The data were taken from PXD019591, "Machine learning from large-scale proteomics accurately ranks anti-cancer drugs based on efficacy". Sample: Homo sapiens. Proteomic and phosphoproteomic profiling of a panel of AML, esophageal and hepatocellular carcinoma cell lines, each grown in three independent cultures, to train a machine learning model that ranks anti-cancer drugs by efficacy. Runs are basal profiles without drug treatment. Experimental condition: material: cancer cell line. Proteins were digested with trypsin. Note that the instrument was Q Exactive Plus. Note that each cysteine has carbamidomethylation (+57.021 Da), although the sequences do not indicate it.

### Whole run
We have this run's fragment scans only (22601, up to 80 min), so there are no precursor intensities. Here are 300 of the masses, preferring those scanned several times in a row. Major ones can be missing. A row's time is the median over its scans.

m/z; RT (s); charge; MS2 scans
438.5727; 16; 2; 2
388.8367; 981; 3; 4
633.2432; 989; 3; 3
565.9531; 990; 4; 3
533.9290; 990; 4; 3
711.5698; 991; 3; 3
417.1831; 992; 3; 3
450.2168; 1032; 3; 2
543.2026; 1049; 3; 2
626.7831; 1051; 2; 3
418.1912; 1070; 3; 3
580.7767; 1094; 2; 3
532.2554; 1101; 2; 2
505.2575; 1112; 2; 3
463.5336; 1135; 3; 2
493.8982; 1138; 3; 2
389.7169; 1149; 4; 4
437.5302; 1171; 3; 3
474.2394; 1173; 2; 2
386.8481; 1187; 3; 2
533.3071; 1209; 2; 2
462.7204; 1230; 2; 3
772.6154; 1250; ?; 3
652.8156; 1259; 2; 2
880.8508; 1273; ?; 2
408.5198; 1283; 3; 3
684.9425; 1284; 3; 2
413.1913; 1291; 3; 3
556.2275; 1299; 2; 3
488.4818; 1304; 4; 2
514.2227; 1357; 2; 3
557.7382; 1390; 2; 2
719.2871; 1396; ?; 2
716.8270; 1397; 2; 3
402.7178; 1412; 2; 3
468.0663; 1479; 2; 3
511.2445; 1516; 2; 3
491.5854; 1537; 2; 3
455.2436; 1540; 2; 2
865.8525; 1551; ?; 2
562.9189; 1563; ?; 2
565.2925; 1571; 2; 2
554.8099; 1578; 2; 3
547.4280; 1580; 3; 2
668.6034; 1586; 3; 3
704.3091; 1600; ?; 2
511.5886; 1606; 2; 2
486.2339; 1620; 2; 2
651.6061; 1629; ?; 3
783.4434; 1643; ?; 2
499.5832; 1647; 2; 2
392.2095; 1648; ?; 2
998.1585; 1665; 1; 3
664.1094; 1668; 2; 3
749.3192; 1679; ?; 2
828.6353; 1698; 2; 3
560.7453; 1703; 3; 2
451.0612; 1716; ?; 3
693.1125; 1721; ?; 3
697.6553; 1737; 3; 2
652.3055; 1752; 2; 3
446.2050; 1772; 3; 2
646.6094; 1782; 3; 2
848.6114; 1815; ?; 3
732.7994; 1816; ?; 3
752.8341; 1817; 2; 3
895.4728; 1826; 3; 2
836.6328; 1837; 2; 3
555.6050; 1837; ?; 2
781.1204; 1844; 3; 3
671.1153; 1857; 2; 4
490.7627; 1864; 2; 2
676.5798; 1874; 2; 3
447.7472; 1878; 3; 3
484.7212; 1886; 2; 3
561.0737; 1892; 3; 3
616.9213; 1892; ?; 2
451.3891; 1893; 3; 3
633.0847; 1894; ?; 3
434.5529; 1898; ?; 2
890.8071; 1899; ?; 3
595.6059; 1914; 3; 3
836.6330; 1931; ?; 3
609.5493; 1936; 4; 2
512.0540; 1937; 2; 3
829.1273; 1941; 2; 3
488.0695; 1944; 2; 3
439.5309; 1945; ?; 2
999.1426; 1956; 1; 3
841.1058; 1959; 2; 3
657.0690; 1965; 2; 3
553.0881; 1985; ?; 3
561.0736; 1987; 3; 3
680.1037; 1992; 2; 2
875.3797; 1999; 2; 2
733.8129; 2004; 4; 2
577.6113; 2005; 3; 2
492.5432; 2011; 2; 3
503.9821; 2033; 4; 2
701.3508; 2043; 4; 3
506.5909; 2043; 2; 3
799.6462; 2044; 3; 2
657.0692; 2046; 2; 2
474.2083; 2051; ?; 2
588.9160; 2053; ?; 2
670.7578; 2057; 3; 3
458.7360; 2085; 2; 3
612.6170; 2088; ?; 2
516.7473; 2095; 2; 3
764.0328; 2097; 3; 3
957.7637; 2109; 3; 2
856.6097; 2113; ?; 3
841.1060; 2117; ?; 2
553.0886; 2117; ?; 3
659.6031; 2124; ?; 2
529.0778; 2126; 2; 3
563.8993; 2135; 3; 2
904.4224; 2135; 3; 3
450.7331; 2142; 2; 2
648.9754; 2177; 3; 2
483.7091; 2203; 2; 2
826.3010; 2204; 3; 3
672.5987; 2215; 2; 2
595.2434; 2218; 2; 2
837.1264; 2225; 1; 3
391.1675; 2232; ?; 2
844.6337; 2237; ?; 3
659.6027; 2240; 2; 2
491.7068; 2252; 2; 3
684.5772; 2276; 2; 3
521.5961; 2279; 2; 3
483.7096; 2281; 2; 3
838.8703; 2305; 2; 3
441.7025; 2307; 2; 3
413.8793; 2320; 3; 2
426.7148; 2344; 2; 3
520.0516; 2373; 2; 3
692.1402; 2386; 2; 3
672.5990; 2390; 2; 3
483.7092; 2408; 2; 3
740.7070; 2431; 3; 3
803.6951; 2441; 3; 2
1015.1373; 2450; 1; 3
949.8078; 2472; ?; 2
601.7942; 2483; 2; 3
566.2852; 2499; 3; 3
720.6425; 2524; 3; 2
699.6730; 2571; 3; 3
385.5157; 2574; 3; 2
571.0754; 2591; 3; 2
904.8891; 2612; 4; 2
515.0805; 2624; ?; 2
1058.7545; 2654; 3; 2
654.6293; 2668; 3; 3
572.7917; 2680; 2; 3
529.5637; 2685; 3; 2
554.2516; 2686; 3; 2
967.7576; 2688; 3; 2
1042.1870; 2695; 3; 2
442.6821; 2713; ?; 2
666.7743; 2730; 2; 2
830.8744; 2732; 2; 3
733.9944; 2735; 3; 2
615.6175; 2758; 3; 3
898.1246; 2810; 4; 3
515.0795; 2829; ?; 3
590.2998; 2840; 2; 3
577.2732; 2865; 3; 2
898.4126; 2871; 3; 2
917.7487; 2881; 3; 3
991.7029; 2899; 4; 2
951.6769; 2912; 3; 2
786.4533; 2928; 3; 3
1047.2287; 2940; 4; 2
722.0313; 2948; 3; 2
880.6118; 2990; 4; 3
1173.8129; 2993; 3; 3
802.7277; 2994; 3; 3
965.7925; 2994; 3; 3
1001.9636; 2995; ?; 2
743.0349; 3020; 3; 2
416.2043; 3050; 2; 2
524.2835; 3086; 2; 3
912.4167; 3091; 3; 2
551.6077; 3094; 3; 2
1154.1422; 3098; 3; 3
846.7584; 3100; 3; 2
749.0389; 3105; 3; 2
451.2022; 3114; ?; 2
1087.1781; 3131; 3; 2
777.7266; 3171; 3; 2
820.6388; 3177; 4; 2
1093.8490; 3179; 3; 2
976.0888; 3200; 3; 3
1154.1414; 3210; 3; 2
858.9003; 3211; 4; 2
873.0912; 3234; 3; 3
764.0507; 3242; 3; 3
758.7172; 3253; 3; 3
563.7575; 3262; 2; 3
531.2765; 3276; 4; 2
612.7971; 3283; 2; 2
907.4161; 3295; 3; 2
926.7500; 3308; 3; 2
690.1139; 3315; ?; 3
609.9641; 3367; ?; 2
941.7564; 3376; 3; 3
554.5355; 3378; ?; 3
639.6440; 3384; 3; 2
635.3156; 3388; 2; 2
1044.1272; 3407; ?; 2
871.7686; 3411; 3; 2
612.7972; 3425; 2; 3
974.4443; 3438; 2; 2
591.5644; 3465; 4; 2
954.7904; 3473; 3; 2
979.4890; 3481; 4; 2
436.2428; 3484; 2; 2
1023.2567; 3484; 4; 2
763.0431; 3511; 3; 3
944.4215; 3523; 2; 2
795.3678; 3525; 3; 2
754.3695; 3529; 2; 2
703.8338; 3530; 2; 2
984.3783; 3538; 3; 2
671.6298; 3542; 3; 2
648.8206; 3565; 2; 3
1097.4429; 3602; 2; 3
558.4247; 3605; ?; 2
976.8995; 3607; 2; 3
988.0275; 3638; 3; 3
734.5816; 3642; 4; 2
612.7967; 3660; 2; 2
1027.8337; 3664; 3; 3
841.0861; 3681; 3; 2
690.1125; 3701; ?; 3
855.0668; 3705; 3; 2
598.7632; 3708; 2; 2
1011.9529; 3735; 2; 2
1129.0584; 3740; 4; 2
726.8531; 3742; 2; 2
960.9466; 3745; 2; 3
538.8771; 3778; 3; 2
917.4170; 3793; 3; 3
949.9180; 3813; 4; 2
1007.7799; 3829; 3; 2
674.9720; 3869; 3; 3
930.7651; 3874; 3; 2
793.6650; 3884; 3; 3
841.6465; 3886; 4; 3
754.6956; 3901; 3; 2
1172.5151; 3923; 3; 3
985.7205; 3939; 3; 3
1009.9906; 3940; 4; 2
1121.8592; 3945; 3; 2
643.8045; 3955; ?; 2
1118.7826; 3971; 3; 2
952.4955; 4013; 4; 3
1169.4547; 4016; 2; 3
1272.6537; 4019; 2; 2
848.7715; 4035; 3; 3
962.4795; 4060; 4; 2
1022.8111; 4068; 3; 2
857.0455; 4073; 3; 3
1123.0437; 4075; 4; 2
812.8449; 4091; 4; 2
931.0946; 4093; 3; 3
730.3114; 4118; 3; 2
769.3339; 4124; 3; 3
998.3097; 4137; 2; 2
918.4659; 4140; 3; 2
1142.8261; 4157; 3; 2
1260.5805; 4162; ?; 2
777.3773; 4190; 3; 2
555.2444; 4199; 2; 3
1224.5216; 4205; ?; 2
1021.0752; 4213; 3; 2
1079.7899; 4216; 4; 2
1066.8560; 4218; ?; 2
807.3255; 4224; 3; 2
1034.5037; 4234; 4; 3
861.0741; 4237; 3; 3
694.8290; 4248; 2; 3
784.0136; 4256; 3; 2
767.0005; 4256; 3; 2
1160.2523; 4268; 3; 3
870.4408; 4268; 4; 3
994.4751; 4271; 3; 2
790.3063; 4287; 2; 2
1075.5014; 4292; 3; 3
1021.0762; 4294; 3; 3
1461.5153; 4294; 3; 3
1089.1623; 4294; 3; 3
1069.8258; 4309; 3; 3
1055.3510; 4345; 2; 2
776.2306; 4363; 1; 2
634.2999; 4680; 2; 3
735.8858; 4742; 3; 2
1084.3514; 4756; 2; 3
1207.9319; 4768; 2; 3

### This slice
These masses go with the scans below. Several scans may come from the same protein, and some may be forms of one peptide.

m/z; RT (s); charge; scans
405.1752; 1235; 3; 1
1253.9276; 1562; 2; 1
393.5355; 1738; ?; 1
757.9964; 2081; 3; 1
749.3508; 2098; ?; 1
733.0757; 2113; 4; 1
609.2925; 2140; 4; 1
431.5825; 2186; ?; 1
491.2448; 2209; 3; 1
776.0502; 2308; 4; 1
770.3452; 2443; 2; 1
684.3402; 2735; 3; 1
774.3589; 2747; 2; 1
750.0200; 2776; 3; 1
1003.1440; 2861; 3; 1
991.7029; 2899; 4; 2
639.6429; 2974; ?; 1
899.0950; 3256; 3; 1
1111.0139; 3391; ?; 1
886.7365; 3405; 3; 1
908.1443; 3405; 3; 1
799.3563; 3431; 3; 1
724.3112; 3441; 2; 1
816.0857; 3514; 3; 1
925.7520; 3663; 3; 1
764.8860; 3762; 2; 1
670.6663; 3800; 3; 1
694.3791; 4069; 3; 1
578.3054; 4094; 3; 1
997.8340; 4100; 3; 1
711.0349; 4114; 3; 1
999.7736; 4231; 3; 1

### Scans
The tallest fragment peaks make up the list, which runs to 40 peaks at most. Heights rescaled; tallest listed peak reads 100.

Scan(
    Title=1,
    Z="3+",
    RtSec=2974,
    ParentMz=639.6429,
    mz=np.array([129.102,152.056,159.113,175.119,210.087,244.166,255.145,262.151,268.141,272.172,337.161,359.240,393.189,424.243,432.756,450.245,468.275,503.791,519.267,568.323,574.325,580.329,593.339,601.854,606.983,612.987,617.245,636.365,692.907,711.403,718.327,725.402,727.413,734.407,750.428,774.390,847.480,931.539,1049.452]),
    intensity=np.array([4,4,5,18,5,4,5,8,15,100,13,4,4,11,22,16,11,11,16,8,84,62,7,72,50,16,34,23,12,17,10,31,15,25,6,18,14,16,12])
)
Suggested sequence: [Gln->pyro-Glu]-QRS[Phospho]LS[Phospho]PVAAPPLREPR [0.99]
Source protein: Putative RNA-binding protein 15B (RBM15B, Q8NDT2)
Identified fragments: 175.119 [y1], 272.172 [y2], 432.756 [y7²⁺], 468.275 [y8²⁺], 503.791 [y9²⁺], 601.854 [y11²⁺], 268.141 [b2], 255.145 [y2-NH3], 750.428 [y6-NH3], 847.480 [y7-NH3], 424.243 [y7-NH3²⁺], 593.339 [y11-NH3²⁺], 636.365 [y12-H3PO4²⁺], 692.907 [y13-H3PO4²⁺], 337.161 [b3-H3PO4], 450.245 [b4-H3PO4], 617.245 [b5-H3PO4], 774.390 [b14-H3PO4²⁺], 606.983 [p-H3PO4³⁺]

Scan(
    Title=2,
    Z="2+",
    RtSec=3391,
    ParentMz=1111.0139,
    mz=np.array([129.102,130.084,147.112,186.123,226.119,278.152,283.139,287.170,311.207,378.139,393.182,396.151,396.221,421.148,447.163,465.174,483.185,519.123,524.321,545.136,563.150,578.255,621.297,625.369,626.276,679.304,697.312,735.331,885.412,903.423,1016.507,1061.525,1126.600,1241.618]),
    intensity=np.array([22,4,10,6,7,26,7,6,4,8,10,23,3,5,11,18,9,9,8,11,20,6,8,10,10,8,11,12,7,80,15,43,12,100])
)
Suggested sequence: [Gln->pyro-Glu]-QNSTS[Phospho]LTGKPGALPANLDDMK [0.40]; else [Gln->pyro-Glu]-QNS[Phospho]TSLTGKPGALPANLDDMK [0.30]; else [Gln->pyro-Glu]-QNST[Phospho]SLTGKPGALPANLDDMK [0.25]
Too few site-determining ions to place the modification firmly.
Source protein: Myocardin-related transcription factor A (MRTFA, Q969V6)
Identified fragments for the first candidate: 147.112 [y1], 278.152 [y2], 393.182 [y3], 621.297 [y5], 735.331 [y6], 903.423 [y8], 1016.507 [y9], 1241.618 [y12], 129.102 [y1-H2O], 130.084 [y1-NH3], 885.412 [y8-H2O], 396.151 [b4-H2O], 483.185 [b5-H3PO4], 563.150 [b5-H2O], 697.312 [b7-H3PO4], 186.123 [int GK], 226.119 [int PGA], 283.139 [int PAN], 287.170 [int TGK], 396.221 [int LPAN], 626.276 [int PANLDD]

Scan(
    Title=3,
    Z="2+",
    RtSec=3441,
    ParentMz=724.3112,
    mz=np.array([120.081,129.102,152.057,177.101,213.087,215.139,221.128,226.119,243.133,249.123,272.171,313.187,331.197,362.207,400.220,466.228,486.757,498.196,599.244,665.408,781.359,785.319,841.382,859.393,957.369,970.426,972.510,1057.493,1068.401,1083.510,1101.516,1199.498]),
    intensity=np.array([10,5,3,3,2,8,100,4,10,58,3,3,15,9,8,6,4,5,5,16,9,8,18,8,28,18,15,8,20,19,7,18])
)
Suggested sequence: TFLEGDWTS[Phospho]PSK [0.98]
Source protein: Putative RNA-binding protein 15B (RBM15B, Q8NDT2)
Identified fragments: 331.197 [y3], 498.196 [y4], 599.244 [y5], 785.319 [y6], 957.369 [y8], 1199.498 [y10], 249.123 [b2], 362.207 [b3], 129.102 [y1-H2O], 313.187 [y3-H2O], 400.220 [y4-H3PO4], 859.393 [y8-H3PO4], 1068.401 [y9-H2O], 1101.516 [y10-H3PO4], 221.128 [a2], 215.139 [int LE-CO], 243.133 [int LE], 120.081 [F immonium]

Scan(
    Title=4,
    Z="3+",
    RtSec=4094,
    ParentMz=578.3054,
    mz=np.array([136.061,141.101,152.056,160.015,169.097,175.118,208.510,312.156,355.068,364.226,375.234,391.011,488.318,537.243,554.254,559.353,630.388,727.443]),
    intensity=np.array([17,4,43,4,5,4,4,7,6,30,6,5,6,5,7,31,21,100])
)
Suggested sequence: S[Phospho]LEQNIQLPAALLSR [0.99]
Source protein: DNA replication licensing factor MCM7 (MCM7, P33993)
Identified fragments: 175.118 [y1], 375.234 [y3], 488.318 [y4], 559.353 [y5], 630.388 [y6], 727.443 [y7], 364.226 [y7²⁺], 312.156 [b3-H3PO4], 554.254 [b5-H3PO4], 141.101 [int PA-CO], 169.097 [int PA]

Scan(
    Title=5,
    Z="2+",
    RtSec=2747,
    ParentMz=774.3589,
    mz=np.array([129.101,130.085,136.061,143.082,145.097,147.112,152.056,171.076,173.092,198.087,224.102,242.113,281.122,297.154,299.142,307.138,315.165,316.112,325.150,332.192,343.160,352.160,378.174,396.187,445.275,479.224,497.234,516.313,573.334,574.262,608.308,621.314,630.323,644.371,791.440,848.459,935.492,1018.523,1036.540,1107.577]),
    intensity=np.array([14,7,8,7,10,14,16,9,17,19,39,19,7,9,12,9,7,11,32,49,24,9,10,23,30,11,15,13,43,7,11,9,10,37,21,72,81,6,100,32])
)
Suggested sequence: ATS[Phospho]TATSGFAGAIGQK [0.90]; else ATST[Phospho]ATSGFAGAIGQK [0.05]
Too few site-determining ions to place the modification firmly.
Source protein: Peroxisomal multifunctional enzyme type 2 (HSD17B4, P51659)
Identified fragments for the first candidate: 147.112 [y1], 332.192 [y3], 445.275 [y4], 516.313 [y5], 573.334 [y6], 644.371 [y7], 791.440 [y8], 848.459 [y9], 935.492 [y10], 1036.540 [y11], 1107.577 [y12], 173.092 [b2], 129.101 [y1-H2O], 130.085 [y1-NH3], 315.165 [y3-NH3], 1018.523 [y11-H2O], 242.113 [b3-H3PO4], 343.160 [b4-H3PO4], 145.097 [a2]

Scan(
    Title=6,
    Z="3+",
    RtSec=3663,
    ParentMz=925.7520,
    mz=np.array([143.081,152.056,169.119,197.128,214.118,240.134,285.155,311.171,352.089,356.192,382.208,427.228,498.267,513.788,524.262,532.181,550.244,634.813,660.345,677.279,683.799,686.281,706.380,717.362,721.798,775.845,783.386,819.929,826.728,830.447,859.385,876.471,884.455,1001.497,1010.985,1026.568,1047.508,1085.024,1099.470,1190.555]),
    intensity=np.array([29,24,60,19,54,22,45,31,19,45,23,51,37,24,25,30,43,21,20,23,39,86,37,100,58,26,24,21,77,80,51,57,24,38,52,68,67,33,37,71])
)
Suggested sequence: AAAAAAAATMALAAPSS[Phospho]PTPES[Phospho]PTM[Oxidation]LTK [0.60]; else AAAAAAAATMALAAPSSPT[Phospho]PES[Phospho]PTM[Oxidation]LTK [0.15]; else AAAAAAAATMALAAPS[Phospho]SPTPES[Phospho]PTM[Oxidation]LTK [0.10]
Too few site-determining ions to place the modification firmly.
Source protein: Inner centromere protein (INCENP, Q9NQS7)
Identified fragments for the first candidate: 706.380 [y6], 1099.470 [y9], 550.244 [y9²⁺], 143.081 [b2], 214.118 [b3], 285.155 [b4], 356.192 [b5], 427.228 [b6], 498.267 [b7], 1001.497 [y9-H3PO4], 683.799 [y12-H3PO4²⁺], 775.845 [y14-H3PO4²⁺], 783.386 [b10-H2O], 240.134 [int AAP], 352.089 [int PSS[Phospho]]

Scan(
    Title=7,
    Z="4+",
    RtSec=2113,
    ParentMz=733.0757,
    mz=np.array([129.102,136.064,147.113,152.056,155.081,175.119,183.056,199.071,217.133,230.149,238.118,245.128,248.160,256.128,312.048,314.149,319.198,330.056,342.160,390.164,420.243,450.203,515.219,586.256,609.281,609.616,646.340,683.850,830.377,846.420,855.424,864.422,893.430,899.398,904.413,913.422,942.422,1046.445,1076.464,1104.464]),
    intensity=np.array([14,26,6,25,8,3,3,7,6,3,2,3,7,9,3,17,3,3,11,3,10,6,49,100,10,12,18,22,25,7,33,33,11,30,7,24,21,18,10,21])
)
Suggested sequence: none found

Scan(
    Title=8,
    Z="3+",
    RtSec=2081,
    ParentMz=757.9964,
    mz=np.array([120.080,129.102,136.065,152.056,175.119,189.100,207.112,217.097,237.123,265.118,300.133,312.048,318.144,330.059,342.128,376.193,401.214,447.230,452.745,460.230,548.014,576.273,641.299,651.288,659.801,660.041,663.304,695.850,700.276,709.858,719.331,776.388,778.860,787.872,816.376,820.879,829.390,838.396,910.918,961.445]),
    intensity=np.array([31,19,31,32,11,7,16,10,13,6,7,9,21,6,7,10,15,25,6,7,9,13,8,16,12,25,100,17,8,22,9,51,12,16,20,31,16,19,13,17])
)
Suggested sequence: FSTYTS[Phospho]DKDENKLSEASGGR [0.95]
Source protein: Zinc finger CCCH domain-containing protein 15 (ZC3H15, Q8WU90)
Identified fragments: 175.119 [y1], 376.193 [y4], 447.230 [y5], 576.273 [y6], 663.304 [y7], 776.388 [y8], 452.745 [y9²⁺], 695.850 [y13²⁺], 787.872 [y15-H3PO4²⁺], 838.396 [y16-H3PO4²⁺], 217.097 [b2-H2O], 318.144 [b3-H2O], 207.112 [a2], 237.123 [int TY-CO], 265.118 [int TY], 120.080 [F immonium]

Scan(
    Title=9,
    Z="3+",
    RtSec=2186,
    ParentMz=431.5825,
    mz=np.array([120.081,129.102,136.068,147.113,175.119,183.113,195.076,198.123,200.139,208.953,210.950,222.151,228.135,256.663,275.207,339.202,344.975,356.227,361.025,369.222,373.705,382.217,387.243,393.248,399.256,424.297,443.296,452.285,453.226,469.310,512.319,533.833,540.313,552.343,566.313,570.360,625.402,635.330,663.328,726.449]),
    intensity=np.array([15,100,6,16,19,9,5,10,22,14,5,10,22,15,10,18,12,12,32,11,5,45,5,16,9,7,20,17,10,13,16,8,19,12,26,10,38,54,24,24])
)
Suggested sequence: KLNLTLS[Phospho]PAKK [0.99]
Source protein: CASP8-associated protein 2 (CASP8AP2, Q9UKL3)
Identified fragments: 147.113 [y1], 275.207 [y2], 443.296 [y4], 222.151 [y4²⁺], 356.227 [b3], 469.310 [b4], 570.360 [b5], 129.102 [y1-H2O], 512.319 [y5-H3PO4], 256.663 [y5-H3PO4²⁺], 625.402 [y6-H3PO4], 726.449 [y7-H3PO4], 533.833 [y10-H3PO4²⁺], 339.202 [b3-NH3], 452.285 [b4-NH3], 552.343 [b5-H2O]

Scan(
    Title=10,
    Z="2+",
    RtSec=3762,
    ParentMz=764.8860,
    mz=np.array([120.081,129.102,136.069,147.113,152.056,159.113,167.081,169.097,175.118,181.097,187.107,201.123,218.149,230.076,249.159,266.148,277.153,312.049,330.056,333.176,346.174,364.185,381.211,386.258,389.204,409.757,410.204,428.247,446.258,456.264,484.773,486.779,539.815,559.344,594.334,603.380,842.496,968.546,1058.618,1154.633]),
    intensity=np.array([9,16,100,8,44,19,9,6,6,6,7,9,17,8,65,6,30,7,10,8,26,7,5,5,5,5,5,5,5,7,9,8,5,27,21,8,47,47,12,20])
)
Suggested sequence: YLSVGS[Phospho]PSVLLDAK [0.99]
Source protein: Centromere protein C (CENPC, Q03188)
Identified fragments: 147.113 [y1], 218.149 [y2], 333.176 [y3], 446.258 [y4], 559.344 [y5], 842.496 [y8], 277.153 [b2], 364.185 [b3], 129.102 [y1-H2O], 201.123 [y2-NH3], 428.247 [y4-H2O], 456.264 [y9-H3PO4²⁺], 968.546 [y10-H3PO4], 484.773 [y10-H3PO4²⁺], 1154.633 [y12-H3PO4], 346.174 [b3-H2O], 249.159 [a2], 159.113 [int SV-CO], 169.097 [int SV-H2O], 187.107 [int SV]

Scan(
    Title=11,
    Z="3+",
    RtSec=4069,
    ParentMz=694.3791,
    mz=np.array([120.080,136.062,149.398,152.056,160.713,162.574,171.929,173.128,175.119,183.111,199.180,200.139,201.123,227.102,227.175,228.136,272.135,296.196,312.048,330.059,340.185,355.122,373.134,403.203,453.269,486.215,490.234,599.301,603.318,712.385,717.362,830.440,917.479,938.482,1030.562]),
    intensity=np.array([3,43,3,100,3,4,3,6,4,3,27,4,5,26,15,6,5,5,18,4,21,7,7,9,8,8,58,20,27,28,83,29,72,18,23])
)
Suggested sequence: IIEENIPELLSLNLSNNR [0.99]
Source protein: Nuclear RNA export factor 1 (NXF1, Q9UBU9)
Identified fragments: 175.119 [y1], 403.203 [y3], 490.234 [y4], 603.318 [y5], 717.362 [y6], 830.440 [y7], 917.479 [y8], 1030.562 [y9], 227.175 [b2], 599.301 [b5], 712.385 [b6], 938.482 [b8], 272.135 [y2-NH3], 199.180 [a2], 173.128 [int LS-CO], 183.111 [int LS-H2O], 200.139 [int NI-CO], 201.123 [int LS], 227.102 [int PE], 228.136 [int NI], 340.185 [int IPE], 355.122 [int EEN-H2O], 373.134 [int EEN], 453.269 [int IPEL], 486.215 [int IEEN]

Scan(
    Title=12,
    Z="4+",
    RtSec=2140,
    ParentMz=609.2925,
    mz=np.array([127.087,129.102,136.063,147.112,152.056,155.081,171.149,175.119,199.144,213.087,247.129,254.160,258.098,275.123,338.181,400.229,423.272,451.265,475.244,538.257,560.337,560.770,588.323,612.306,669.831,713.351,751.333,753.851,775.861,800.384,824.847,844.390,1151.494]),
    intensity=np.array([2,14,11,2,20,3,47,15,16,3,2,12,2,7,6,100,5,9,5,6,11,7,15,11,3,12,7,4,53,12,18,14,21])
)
Suggested sequence: VVLSLHHPPDRTS[Phospho]DSTPDPQR [0.55]; else VVLSLHHPPDRT[Phospho]SDSTPDPQR [0.30]
Too few site-determining ions to place the modification firmly.
Source protein: Nuclear pore complex protein Nup98-Nup96 (NUP98, P52948)
Identified fragments for the first candidate: 175.119 [y1], 400.229 [y3], 612.306 [y5], 713.351 [y6], 800.384 [y7], 824.847 [y14²⁺], 199.144 [b2], 775.861 [y14-H3PO4²⁺], 844.390 [y15-H3PO4²⁺], 171.149 [a2], 213.087 [int PD], 247.129 [int HH-CO], 275.123 [int HH], 338.181 [int SLH], 451.265 [int LSLH]

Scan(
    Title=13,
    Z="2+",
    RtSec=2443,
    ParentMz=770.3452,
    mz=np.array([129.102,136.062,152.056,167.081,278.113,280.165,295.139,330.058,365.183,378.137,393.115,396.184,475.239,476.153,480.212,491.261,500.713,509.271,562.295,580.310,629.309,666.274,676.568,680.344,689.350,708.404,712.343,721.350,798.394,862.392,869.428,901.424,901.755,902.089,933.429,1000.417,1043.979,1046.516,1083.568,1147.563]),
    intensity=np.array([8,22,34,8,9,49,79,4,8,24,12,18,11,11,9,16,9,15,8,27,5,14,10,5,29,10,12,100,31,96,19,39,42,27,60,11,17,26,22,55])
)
Suggested sequence: S[Phospho]PQTLAPVGEDAM[Oxidation]K [0.99]
Source protein: Symplekin (SYMPK, Q92797)
Identified fragments: 365.183 [y3], 480.212 [y4], 666.274 [y6], 862.392 [y8], 933.429 [y9], 1046.516 [y10], 1147.563 [y11], 393.115 [b3], 129.102 [y1-H2O], 798.394 [y8-CH4SO], 869.428 [y9-CH4SO], 1083.568 [y11-CH4SO], 629.309 [y12-H2O²⁺], 167.081 [b2-H3PO4], 295.139 [b3-H3PO4], 396.184 [b4-H3PO4], 476.153 [b4-H2O], 509.271 [b5-H3PO4], 580.310 [b6-H3PO4], 721.350 [p-H3PO4²⁺]

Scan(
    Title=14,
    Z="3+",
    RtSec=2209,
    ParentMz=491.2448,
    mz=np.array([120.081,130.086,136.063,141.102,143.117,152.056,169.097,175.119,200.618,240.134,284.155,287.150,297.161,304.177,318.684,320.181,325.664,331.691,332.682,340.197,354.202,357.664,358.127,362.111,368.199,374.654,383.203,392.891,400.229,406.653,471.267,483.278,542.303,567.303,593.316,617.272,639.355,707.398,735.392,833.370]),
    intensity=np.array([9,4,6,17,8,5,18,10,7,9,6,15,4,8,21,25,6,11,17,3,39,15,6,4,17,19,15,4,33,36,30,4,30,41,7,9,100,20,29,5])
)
Suggested sequence: FRPPS[Phospho]PAPAAPGAR [0.99]
Source protein: Threonylcarbamoyl-AMP synthase (YRDC, Q86U90)
Identified fragments: 175.119 [y1], 400.229 [y4], 200.618 [y4²⁺], 471.267 [y5], 542.303 [y6], 639.355 [y7], 320.181 [y7²⁺], 304.177 [b2], 833.370 [b7], 383.203 [y4-NH3], 287.150 [b2-NH3], 567.303 [b5-H3PO4], 284.155 [b5-H3PO4²⁺], 332.682 [b6-H3PO4²⁺], 735.392 [b7-H3PO4], 368.199 [b7-H3PO4²⁺], 141.102 [int PA-CO], 169.097 [int PA], 240.134 [int APA], 362.111 [int PPS[Phospho]], 120.081 [F immonium]

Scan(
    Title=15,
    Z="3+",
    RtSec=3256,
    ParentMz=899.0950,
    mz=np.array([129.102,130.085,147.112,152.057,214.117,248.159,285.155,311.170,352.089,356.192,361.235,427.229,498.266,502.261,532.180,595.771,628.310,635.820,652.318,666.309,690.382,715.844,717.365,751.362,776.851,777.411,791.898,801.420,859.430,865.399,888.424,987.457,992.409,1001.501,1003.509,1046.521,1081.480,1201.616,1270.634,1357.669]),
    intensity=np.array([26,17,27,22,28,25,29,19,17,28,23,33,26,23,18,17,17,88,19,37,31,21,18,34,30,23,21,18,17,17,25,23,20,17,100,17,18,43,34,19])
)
Suggested sequence: AAAAAAAATM[Oxidation]ALAAPSS[Phospho]PTPESPTMLTK [0.95]; else AAAAAAAATM[Oxidation]ALAAPS[Phospho]SPTPESPTMLTK [0.05]
Too few site-determining ions to place the modification firmly.
Source protein: Inner centromere protein (INCENP, Q9NQS7)
Identified fragments for the first candidate: 147.112 [y1], 248.159 [y2], 690.382 [y6], 777.411 [y7], 1003.509 [y9], 502.261 [y9²⁺], 1201.616 [y11], 776.851 [y14²⁺], 214.117 [b3], 285.155 [b4], 356.192 [b5], 427.229 [b6], 498.266 [b7], 888.424 [b11], 1001.501 [b12], 129.102 [y1-H2O], 130.085 [y1-NH3], 1270.634 [y12-H3PO4], 635.820 [y12-H3PO4²⁺], 1357.669 [y13-H3PO4], 352.089 [int PSS[Phospho]]

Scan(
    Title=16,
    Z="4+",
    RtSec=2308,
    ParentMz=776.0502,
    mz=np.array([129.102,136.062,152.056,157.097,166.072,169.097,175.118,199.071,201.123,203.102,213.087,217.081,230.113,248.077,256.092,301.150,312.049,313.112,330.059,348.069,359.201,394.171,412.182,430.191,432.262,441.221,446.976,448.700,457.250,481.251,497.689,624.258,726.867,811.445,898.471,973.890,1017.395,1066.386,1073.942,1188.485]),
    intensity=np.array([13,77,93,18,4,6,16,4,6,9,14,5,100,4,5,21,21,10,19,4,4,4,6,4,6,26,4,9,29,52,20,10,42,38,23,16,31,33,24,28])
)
Suggested sequence: VGGSEVTELS[Phospho]GSGHDSSYYDDRS[Phospho]DHER [0.25]; else VGGSEVTELSGS[Phospho]GHDSSYYDDRS[Phospho]DHER [0.20]; else VGGSEVTELSGSGHDS[Phospho]SYYDDRS[Phospho]DHER [0.15]; else VGGSEVTELSGSGHDSS[Phospho]YYDDRS[Phospho]DHER [0.10]
Too few site-determining ions to place the modification firmly.
Source protein: Bromodomain-containing protein 9 (BRD9, Q9H8M2), if the peptide is right
Identified fragments for the first candidate: 175.118 [y1], 441.221 [y3], 497.689 [y7²⁺], 157.097 [b2], 301.150 [b4], 430.191 [b5], 448.700 [y7-H3PO4²⁺], 1066.386 [y18-H3PO4²⁺], 412.182 [b5-H2O], 129.102 [a2]

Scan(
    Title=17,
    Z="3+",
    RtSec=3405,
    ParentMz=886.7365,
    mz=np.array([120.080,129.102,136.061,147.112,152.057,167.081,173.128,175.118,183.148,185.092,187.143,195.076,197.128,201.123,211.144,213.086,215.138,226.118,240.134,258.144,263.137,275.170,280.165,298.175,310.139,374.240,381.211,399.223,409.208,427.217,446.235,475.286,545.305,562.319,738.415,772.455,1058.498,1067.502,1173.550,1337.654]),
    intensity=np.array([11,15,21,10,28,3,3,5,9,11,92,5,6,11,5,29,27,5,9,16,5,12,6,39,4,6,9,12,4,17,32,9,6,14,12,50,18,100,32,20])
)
Suggested sequence: TLT[Phospho]EPSVDFNHSDDFTPISTVQK [0.55]; else TLTEPS[Phospho]VDFNHSDDFTPISTVQK [0.25]
Too few site-determining ions to place the modification firmly.
Source protein: Rapamycin-insensitive companion of mTOR (RICTOR, Q6R327)
Identified fragments for the first candidate: 147.112 [y1], 275.170 [y2], 374.240 [y3], 475.286 [y4], 562.319 [y5], 772.455 [y7], 1337.654 [y12], 1067.502 [y19²⁺], 215.138 [b2], 129.102 [y1-H2O], 258.144 [y2-NH3], 1058.498 [y19-H2O²⁺], 1173.550 [y21-H3PO4²⁺], 197.128 [b2-H2O], 298.175 [b3-H3PO4], 427.217 [b4-H3PO4], 187.143 [a2], 167.081 [int PS-H2O], 173.128 [int IS-CO], 183.148 [int PI-CO], 185.092 [int PS], 201.123 [int IS], 211.144 [int PI], 399.223 [int TPIS], 120.080 [F immonium]

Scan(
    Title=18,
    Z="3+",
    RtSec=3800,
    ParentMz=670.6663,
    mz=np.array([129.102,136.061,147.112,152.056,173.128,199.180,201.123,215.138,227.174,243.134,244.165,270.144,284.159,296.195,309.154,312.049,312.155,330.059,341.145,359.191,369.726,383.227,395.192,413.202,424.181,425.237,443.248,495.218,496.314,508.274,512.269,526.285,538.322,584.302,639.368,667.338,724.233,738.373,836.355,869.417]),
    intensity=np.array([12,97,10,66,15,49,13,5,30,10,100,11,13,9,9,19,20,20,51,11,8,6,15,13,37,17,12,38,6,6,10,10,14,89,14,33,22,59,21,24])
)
Suggested sequence: ILESITVSSLMAT[Phospho]PQDPK [0.99]
Source protein: Inner centromere protein (INCENP, Q9NQS7)
Identified fragments: 147.112 [y1], 244.165 [y2], 359.191 [y3], 584.302 [y5], 836.355 [y7], 227.174 [b2], 443.248 [b4], 129.102 [y1-H2O], 667.338 [y6-H3PO4], 738.373 [y7-H3PO4], 869.417 [y8-H3PO4], 425.237 [b4-H2O], 538.322 [b5-H2O], 639.368 [b6-H2O], 199.180 [a2], 173.128 [int SI-CO], 201.123 [int SI], 215.138 [int IT], 243.134 [int LE], 341.145 [int PQD]

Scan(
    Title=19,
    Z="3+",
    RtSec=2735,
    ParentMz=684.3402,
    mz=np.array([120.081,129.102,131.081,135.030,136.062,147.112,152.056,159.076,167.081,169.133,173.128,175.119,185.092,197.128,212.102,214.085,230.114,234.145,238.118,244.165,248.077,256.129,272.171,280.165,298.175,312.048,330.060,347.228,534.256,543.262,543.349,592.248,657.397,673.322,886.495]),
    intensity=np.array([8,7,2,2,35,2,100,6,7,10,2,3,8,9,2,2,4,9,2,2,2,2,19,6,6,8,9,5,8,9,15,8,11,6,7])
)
Suggested sequence: ASPVTTS[Phospho]PTAATTQNPVLSK [0.55]; else ASPVTTSPTAAT[Phospho]TQNPVLSK [0.10]; else ASPVTT[Phospho]SPTAATTQNPVLSK [0.10]; else ASPVT[Phospho]TSPTAATTQNPVLSK [0.05]
Too few site-determining ions to place the modification firmly.
Source protein: Isoform 3 of Ligand-dependent corepressor (LCOR, Q96JN0-3) (or a close relative), if the peptide is right
Identified fragments for the first candidate: 147.112 [y1], 234.145 [y2], 347.228 [y3], 543.349 [y5], 657.397 [y6], 886.495 [y8], 159.076 [b2], 256.129 [b3], 129.102 [y1-H2O], 238.118 [b3-H2O], 131.081 [a2]

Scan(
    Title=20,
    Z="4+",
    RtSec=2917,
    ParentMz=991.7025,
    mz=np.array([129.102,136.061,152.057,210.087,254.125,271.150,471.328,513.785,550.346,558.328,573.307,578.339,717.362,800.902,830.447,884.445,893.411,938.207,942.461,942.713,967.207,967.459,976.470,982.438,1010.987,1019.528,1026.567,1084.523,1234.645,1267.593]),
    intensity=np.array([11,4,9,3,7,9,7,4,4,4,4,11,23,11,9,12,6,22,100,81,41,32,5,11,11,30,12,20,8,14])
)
Suggested sequence: NRPPLPAGT[Phospho]N[Deamidated]S[Phospho]KGPPDFSSDEEREPTPVLGSGAAAAGR [0.20]; else NRPPLPAGTNSKGPPDFS[Phospho]S[Phospho]DEEREPTPVLGSGAAAAGR isolated at M+1 [0.10]; else NRPPLPAGTNS[Phospho]KGPPDFSS[Phospho]DEEREPTPVLGSGAAAAGR isolated at M+1 [0.05]
Source protein: Lamina-associated polypeptide 2, isoforms beta/gamma (TMPO, P42167), if the peptide is right
Identified fragments for the first candidate: 573.307 [y7], 717.362 [y9], 830.447 [y10], 1026.567 [y12], 513.785 [y12²⁺], 884.445 [y18²⁺], 271.150 [b2], 578.339 [b5], 976.470 [y20-H2O²⁺], 254.125 [b2-NH3], 550.346 [a5], 967.207 [p-H3PO4⁴⁺], 967.459 [p-H3PO4⁴⁺ 13C]

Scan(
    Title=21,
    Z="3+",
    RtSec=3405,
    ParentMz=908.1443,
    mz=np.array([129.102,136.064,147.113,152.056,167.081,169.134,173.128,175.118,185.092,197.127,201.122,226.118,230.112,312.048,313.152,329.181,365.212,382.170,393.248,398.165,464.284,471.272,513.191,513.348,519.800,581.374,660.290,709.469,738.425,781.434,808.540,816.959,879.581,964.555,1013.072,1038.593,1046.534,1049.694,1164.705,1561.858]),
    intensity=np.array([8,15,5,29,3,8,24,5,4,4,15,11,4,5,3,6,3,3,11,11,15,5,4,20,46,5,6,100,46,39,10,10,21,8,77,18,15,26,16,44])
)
Suggested sequence: SLQT[Phospho]TSPPVVAPGNEN[Deamidated]GLAVPVPLRK [0.90]
Source protein: Serine/threonine-protein kinase 10 (STK10, O94804)
Identified fragments: 147.113 [y1], 513.348 [y4], 709.469 [y6], 808.540 [y7], 879.581 [y8], 1049.694 [y10], 1164.705 [y11], 1561.858 [y15], 781.434 [y15²⁺], 816.959 [y16²⁺], 964.555 [y19²⁺], 1013.072 [y20²⁺], 201.122 [b2], 329.181 [b3], 129.102 [y1-H2O], 173.128 [a2], 167.081 [int SP-H2O], 169.134 [int PV-CO], 185.092 [int SP], 197.127 [int PV], 226.118 [int APG], 393.248 [int PPVV], 398.165 [int PGNE], 464.284 [int PPVVA], 513.191 [int PGNEN[Deamidated]]

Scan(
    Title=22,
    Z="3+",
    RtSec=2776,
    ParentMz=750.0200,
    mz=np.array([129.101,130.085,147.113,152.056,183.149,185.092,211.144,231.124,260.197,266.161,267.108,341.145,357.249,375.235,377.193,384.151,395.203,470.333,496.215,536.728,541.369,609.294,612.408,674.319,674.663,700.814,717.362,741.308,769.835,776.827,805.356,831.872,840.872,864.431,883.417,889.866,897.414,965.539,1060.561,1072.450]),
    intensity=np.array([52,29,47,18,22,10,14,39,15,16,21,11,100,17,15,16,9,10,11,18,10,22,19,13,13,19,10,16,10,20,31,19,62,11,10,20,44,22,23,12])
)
Suggested sequence: KHEFMS[Phospho]DTNLSEHAAIPLK [0.70]; else KHEFMSDT[Phospho]NLSEHAAIPLK [0.25]
Too few site-determining ions to place the modification firmly.
Source protein: Dedicator of cytokinesis protein 2 (DOCK2, Q92608)
Identified fragments for the first candidate: 147.113 [y1], 260.197 [y2], 357.249 [y3], 470.333 [y4], 541.369 [y5], 612.408 [y6], 375.235 [y7²⁺], 965.539 [y9], 266.161 [b2], 395.203 [b3], 889.866 [b15²⁺], 129.101 [y1-H2O], 130.085 [y1-NH3], 377.193 [b3-H2O], 1072.450 [b9-H3PO4], 536.728 [b9-H3PO4²⁺], 769.835 [b13-H3PO4²⁺], 805.356 [b14-H3PO4²⁺], 840.872 [b15-H3PO4²⁺], 897.414 [b16-H3PO4²⁺], 717.362 [p-H3PO4³⁺], 183.149 [int IP-CO], 211.144 [int IP], 267.108 [int HE]

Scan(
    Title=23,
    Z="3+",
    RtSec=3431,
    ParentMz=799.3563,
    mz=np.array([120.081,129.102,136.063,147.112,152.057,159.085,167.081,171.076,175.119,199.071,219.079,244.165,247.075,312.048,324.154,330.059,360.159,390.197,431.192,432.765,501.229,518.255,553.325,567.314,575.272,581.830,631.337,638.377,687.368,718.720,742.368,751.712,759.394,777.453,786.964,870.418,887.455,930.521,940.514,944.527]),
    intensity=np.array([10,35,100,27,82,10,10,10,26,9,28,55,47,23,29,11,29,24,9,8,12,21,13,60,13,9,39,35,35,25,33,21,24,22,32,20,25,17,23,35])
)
Suggested sequence: DMLAQCESNMSELQQLQNEK [0.90]
Source protein: Serine/threonine-protein kinase 10 (STK10, O94804)
Identified fragments: 147.112 [y1], 390.197 [y3], 518.255 [y4], 631.337 [y5], 759.394 [y6], 887.455 [y7], 247.075 [b2], 360.159 [b3], 431.192 [b4], 129.102 [y1-H2O], 501.229 [y4-NH3], 742.368 [y6-NH3], 870.418 [y7-NH3], 219.079 [a2]

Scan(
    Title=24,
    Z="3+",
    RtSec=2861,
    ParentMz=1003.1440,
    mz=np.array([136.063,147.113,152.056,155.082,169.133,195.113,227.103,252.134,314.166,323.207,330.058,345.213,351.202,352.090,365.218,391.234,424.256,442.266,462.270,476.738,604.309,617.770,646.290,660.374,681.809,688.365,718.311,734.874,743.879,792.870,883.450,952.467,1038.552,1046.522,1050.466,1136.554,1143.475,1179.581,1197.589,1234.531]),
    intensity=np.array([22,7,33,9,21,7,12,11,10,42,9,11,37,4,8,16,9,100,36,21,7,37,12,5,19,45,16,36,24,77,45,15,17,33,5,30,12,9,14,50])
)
Suggested sequence: YGGSVGSQPPPVAPEPGPVPSS[Phospho]PSQEPPTK [0.90]
Source protein: UBX domain-containing protein 1 (UBXN1, Q04323)
Identified fragments: 147.113 [y1], 345.213 [y3], 442.266 [y4], 883.450 [y8], 1234.531 [y11], 617.770 [y11²⁺], 792.870 [y15²⁺], 1136.554 [y22²⁺], 1197.589 [b13], 424.256 [y4-H2O], 952.467 [y9-H3PO4], 476.738 [y9-H3PO4²⁺], 743.879 [y15-H3PO4²⁺], 718.311 [b8-H2O], 1179.581 [b13-H2O], 155.082 [int PG], 195.113 [int PP], 227.103 [int PE], 252.134 [int PGP], 351.202 [int PGPV], 352.090 [int PSS[Phospho]], 365.218 [int PPVA], 391.234 [int PPPV], 462.270 [int PPPVA]

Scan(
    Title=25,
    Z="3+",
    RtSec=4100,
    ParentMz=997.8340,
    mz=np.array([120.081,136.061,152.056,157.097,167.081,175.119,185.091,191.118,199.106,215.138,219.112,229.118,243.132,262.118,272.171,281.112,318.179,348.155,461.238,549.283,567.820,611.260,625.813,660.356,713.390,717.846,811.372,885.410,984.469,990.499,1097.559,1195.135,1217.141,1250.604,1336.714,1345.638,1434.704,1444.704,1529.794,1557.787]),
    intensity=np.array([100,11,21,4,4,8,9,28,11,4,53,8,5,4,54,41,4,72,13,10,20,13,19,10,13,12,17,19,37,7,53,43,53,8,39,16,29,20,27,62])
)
Suggested sequence: FAELPEFRPEEVLPSPTLQSLATS[Phospho]PR [0.80]
Source protein: Protein capicua homolog (CIC, Q96RK0), if the peptide is right
Identified fragments: 175.119 [y1], 272.171 [y2], 611.260 [y5], 811.372 [y7], 1250.604 [y11], 625.813 [y11²⁺], 1434.704 [y13], 717.846 [y13²⁺], 219.112 [b2], 348.155 [b3], 461.238 [b4], 990.499 [b8], 1345.638 [b11], 1444.704 [b12], 1557.787 [b13], 713.390 [y7-H3PO4], 1336.714 [y13-H3PO4], 1217.141 [y22-H3PO4²⁺], 191.118 [a2], 1529.794 [a13], 157.097 [int PS-CO], 167.081 [int PS-H2O], 185.091 [int PS], 199.106 [int PT], 215.138 [int TL], 229.118 [int EV], 243.132 [int EL], 120.081 [F immonium]

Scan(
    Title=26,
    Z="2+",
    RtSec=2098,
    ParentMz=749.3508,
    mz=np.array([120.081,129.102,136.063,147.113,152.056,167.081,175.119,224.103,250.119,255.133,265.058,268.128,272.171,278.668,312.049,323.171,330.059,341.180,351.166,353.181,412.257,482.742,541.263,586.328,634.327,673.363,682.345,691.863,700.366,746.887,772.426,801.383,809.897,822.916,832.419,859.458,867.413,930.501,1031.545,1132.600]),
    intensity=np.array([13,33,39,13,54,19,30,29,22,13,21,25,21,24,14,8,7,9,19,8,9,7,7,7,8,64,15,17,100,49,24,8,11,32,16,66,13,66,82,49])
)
Suggested sequence: S[Phospho]PTTTASVSATAAPR [0.99]
Source protein: ETS-related transcription factor Elf-2 (ELF2, Q15723)
Identified fragments: 175.119 [y1], 272.171 [y2], 586.328 [y6], 673.363 [y7], 772.426 [y8], 859.458 [y9], 930.501 [y10], 1031.545 [y11], 1132.600 [y12], 265.058 [b2], 167.081 [b2-H3PO4], 268.128 [b3-H3PO4], 541.263 [b6-H3PO4], 700.366 [p-H3PO4²⁺], 341.180 [int TAAP]

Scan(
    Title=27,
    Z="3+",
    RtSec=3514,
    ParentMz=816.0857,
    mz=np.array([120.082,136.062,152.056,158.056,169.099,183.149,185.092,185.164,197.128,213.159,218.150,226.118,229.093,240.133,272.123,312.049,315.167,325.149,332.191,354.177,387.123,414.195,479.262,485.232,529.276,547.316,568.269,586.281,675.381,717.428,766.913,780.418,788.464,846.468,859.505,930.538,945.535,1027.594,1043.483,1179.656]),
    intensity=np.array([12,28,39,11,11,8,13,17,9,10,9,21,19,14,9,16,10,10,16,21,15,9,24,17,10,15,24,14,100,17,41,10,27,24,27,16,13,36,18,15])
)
Suggested sequence: VLPSSAAATPQQTS[Phospho]PAALPVFNAK [0.50]; else VLPSSAAAT[Phospho]PQQTSPAALPVFNAK [0.15]; else VLPSSAAATPQQT[Phospho]SPAALPVFNAK [0.10]; else VLPS[Phospho]SAAATPQQTSPAALPVFNAK [0.05]
Too few site-determining ions to place the modification firmly.
Source protein: Enhancer of polycomb homolog 1 (EPC1, Q9H2F5)
Identified fragments for the first candidate: 218.150 [y2], 332.191 [y3], 479.262 [y4], 240.133 [y4²⁺], 675.381 [y6], 788.464 [y7], 859.505 [y8], 930.538 [y9], 1027.594 [y10], 213.159 [b2], 315.167 [y3-NH3], 780.418 [b9-H2O], 185.164 [a2], 185.092 [int PS], 197.128 [int PV], 226.118 [int PQ], 272.123 [int PSS], 354.177 [int PQQ], 414.195 [int PSSAA], 485.232 [int PSSAAA], 529.276 [int PVFNA], 120.082 [F immonium]

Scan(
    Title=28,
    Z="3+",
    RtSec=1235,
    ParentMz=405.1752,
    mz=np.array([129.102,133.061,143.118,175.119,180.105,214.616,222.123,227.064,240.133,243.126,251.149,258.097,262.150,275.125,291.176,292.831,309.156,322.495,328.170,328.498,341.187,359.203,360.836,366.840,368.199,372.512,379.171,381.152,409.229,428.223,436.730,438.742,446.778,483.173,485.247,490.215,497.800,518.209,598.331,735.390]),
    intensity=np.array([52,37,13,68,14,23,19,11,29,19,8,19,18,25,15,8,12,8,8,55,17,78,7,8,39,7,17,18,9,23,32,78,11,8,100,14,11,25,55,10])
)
Suggested sequence: DQHHLGS[Phospho]PSR [0.99]
Source protein: Bromodomain-containing protein 9 (BRD9, Q9H8M2)
Identified fragments: 175.119 [y1], 262.150 [y2], 359.203 [y3], 180.105 [y3²⁺], 381.152 [b3], 518.209 [b4], 428.223 [y4-H3PO4], 214.616 [y4-H3PO4²⁺], 485.247 [y5-H3PO4], 243.126 [y5-H3PO4²⁺], 598.331 [y6-H3PO4], 735.390 [y7-H3PO4], 368.199 [y7-H3PO4²⁺], 436.730 [y8-H3PO4²⁺], 227.064 [b2-NH3], 379.171 [b7-H3PO4²⁺], 490.215 [a4], 372.512 [p-H3PO4³⁺], 251.149 [int HL], 275.125 [int HH]

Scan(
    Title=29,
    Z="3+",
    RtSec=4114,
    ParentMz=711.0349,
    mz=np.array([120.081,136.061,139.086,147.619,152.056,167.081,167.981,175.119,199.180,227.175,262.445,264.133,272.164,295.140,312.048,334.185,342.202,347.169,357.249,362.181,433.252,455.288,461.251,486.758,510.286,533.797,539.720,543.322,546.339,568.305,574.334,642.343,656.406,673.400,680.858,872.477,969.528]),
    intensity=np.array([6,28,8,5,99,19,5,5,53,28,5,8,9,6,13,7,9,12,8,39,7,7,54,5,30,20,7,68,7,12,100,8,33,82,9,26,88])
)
Suggested sequence: [Gln->pyro-Glu]-QLHVLVPQS[Phospho]PPTDLPGLTR [0.99]
Source protein: Mediator of RNA polymerase II transcription subunit 26 (MED26, O95402)
Identified fragments: 175.119 [y1], 543.322 [y5], 272.164 [y5²⁺], 656.406 [y6], 872.477 [y8], 969.528 [y9], 533.797 [y10²⁺], 362.181 [b3], 461.251 [b4], 574.334 [b5], 673.400 [b6], 568.305 [y11-H3PO4²⁺], 680.858 [y13-H3PO4²⁺], 334.185 [a3], 433.252 [a4], 546.339 [a5]

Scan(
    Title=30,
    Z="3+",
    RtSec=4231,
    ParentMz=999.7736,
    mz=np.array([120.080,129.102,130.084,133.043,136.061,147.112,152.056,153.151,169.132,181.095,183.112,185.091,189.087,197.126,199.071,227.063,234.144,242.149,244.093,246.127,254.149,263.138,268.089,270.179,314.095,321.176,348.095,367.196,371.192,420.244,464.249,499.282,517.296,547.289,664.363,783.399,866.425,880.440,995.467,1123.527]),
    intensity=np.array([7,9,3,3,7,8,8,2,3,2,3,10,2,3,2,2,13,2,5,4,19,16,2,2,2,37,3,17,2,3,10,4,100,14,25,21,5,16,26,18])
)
Suggested sequence: [Acetyl]-AALS[Phospho]PTFATSTQDSTCLQDSEFPVSSK [0.98]
Source protein: Zinc finger protein 317 (ZNF317, Q96PQ6)
Identified fragments: 147.112 [y1], 234.144 [y2], 321.176 [y3], 420.244 [y4], 517.296 [y5], 664.363 [y6], 880.440 [y8], 995.467 [y9], 1123.527 [y10], 185.091 [b2], 129.102 [y1-H2O], 130.084 [y1-NH3], 499.282 [y5-H2O], 367.196 [b4-H3PO4], 464.249 [b5-H3PO4], 783.399 [b8-H3PO4], 270.179 [a3], 169.132 [int PV-CO], 189.087 [int TS], 197.126 [int PV], 242.149 [int LQ], 244.093 [int QD], 371.192 [int PVSS], 120.080 [F immonium], 133.043 [C(cam) immonium]

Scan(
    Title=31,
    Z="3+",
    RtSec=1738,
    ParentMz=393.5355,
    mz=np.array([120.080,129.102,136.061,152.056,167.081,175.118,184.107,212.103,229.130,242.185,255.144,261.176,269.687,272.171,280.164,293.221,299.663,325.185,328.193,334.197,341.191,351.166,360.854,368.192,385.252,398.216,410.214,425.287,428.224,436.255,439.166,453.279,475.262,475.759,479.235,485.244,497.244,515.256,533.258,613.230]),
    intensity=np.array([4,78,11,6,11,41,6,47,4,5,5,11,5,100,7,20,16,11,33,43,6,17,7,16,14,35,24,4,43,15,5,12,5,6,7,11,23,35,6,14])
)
Suggested sequence: IKPNLSSS[Phospho]PR [0.95]
Source protein: Isoform 3 of Ligand-dependent corepressor (LCOR, Q96JN0-3)
Identified fragments: 175.118 [y1], 272.171 [y2], 439.166 [y3], 613.230 [y5], 533.258 [y9²⁺], 242.185 [b2], 453.279 [b4], 255.144 [y2-NH3], 341.191 [y3-H3PO4], 428.224 [y4-H3PO4], 515.256 [y5-H3PO4], 436.255 [b4-NH3], 425.287 [a4], 325.185 [int PNL]

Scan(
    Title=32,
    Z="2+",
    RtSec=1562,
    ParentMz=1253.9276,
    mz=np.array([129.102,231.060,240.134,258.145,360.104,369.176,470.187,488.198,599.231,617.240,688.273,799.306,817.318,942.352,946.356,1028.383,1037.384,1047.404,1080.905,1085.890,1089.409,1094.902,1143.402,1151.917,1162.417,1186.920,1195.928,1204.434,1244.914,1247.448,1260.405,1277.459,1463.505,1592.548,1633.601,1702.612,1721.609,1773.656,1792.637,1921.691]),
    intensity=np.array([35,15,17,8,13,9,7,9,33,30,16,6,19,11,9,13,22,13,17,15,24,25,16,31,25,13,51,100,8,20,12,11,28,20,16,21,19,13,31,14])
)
Suggested sequence: DDEKEAEEGEDDRDSANGEDDS[Phospho] [0.65]; else DDEKEAEEGEDDRDS[Phospho]ANGEDDS [0.30]
Too few site-determining ions to place the modification firmly.
Source protein: Heterogeneous nuclear ribonucleoproteins C1/C2 (HNRNPC, P07910)
Identified fragments for the first candidate: 1260.405 [y11], 231.060 [b2], 360.104 [b3], 488.198 [b4], 617.240 [b5], 688.273 [b6], 817.318 [b7], 946.356 [b8], 1247.448 [b11], 1633.601 [b14], 1047.404 [y10-H3PO4], 1162.417 [y11-H3PO4], 1277.459 [y12-H3PO4], 1463.505 [y14-H3PO4], 1592.548 [y15-H3PO4], 1721.609 [y16-H3PO4], 1792.637 [y17-H3PO4], 1921.691 [y18-H3PO4], 470.187 [b4-H2O], 599.231 [b5-H2O], 799.306 [b7-H2O], 1702.612 [b15-H2O], 1773.656 [b16-H2O], 1037.384 [b19-H2O²⁺], 1094.902 [b20-H2O²⁺], 1244.914 [p-H2O²⁺], 240.134 [int EK-H2O], 258.145 [int EK]

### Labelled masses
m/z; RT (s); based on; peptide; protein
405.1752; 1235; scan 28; DQHHLGS[Phospho]PSR; BRD9
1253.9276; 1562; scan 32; DDEKEAEEGEDDRDSANGEDDS[Phospho] (site uncertain); HNRNPC
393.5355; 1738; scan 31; IKPNLSSS[Phospho]PR; LCOR
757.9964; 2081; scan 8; FSTYTS[Phospho]DKDENKLSEASGGR; ZC3H15
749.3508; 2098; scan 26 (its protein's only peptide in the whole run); S[Phospho]PTTTASVSATAAPR; ELF2 (rests on one peptide)
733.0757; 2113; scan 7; unlabelled; -
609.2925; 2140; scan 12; VVLSLHHPPDRTS[Phospho]DSTPDPQR (site uncertain); NUP98
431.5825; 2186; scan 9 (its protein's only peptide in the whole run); KLNLTLS[Phospho]PAKK; CASP8AP2 (rests on one peptide)
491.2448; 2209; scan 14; FRPPS[Phospho]PAPAAPGAR; YRDC
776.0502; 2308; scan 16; VGGSEVTELS[Phospho]GSGHDSSYYDDRS[Phospho]DHER (only a guess); BRD9, if the peptide is right
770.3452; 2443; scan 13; S[Phospho]PQTLAPVGEDAM[Oxidation]K; SYMPK
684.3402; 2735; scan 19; ASPVTTS[Phospho]PTAATTQNPVLSK (uncertain); LCOR (or a close relative), if the peptide is right
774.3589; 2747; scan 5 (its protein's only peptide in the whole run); ATS[Phospho]TATSGFAGAIGQK (site uncertain); HSD17B4 (rests on one peptide)
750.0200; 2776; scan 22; KHEFMS[Phospho]DTNLSEHAAIPLK (site uncertain); DOCK2
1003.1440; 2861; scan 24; YGGSVGSQPPPVAPEPGPVPSS[Phospho]PSQEPPTK; UBXN1
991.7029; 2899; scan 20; NRPPLPAGT[Phospho]N[Deamidated]S[Phospho]KGPPDFSSDEEREPTPVLGSGAAAAGR (only a guess); TMPO, if the peptide is right
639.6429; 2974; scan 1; [Gln->pyro-Glu]-QRS[Phospho]LS[Phospho]PVAAPPLREPR; RBM15B
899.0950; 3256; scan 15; AAAAAAAATM[Oxidation]ALAAPSS[Phospho]PTPESPTMLTK (site uncertain); INCENP
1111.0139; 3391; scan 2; [Gln->pyro-Glu]-QNSTS[Phospho]LTGKPGALPANLDDMK (site uncertain); MRTFA
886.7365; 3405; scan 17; TLT[Phospho]EPSVDFNHSDDFTPISTVQK (site uncertain); RICTOR
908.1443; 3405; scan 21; SLQT[Phospho]TSPPVVAPGNEN[Deamidated]GLAVPVPLRK; STK10
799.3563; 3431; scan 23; DMLAQCESNMSELQQLQNEK; STK10
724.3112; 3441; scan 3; TFLEGDWTS[Phospho]PSK; RBM15B
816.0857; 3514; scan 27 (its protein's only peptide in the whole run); VLPSSAAATPQQTS[Phospho]PAALPVFNAK (site uncertain); EPC1 (rests on one peptide)
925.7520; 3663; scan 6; AAAAAAAATMALAAPSS[Phospho]PTPES[Phospho]PTM[Oxidation]LTK (site uncertain); INCENP
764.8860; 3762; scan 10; YLSVGS[Phospho]PSVLLDAK; CENPC
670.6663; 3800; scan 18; ILESITVSSLMAT[Phospho]PQDPK; INCENP
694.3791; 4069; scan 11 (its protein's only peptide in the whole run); IIEENIPELLSLNLSNNR; NXF1 (rests on one peptide)
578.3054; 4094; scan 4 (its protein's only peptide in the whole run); S[Phospho]LEQNIQLPAALLSR; MCM7 (rests on one peptide)
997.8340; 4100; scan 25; FAELPEFRPEEVLPSPTLQSLATS[Phospho]PR (uncertain); CIC, if the peptide is right
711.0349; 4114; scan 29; [Gln->pyro-Glu]-QLHVLVPQS[Phospho]PPTDLPGLTR; MED26
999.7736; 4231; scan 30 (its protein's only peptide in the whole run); [Acetyl]-AALS[Phospho]PTFATSTQDSTCLQDSEFPVSSK; ZNF317 (rests on one peptide)

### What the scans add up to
- Scans 1 and 3: 2 peptides of Putative RNA-binding protein 15B (RBM15B, Q8NDT2). These scans cover residues 263-278 and 544-555 of its 890 residues.
- Scans 6, 15 and 18: 2 peptides of Inner centromere protein (INCENP, Q9NQS7). These scans cover residues 127-154 and 227-244 of its 918 residues.
- Scans 21 and 23: 2 peptides of Serine/threonine-protein kinase 10 (STK10, O94804). These scans cover residues 387-412 and 868-887 of its 968 residues.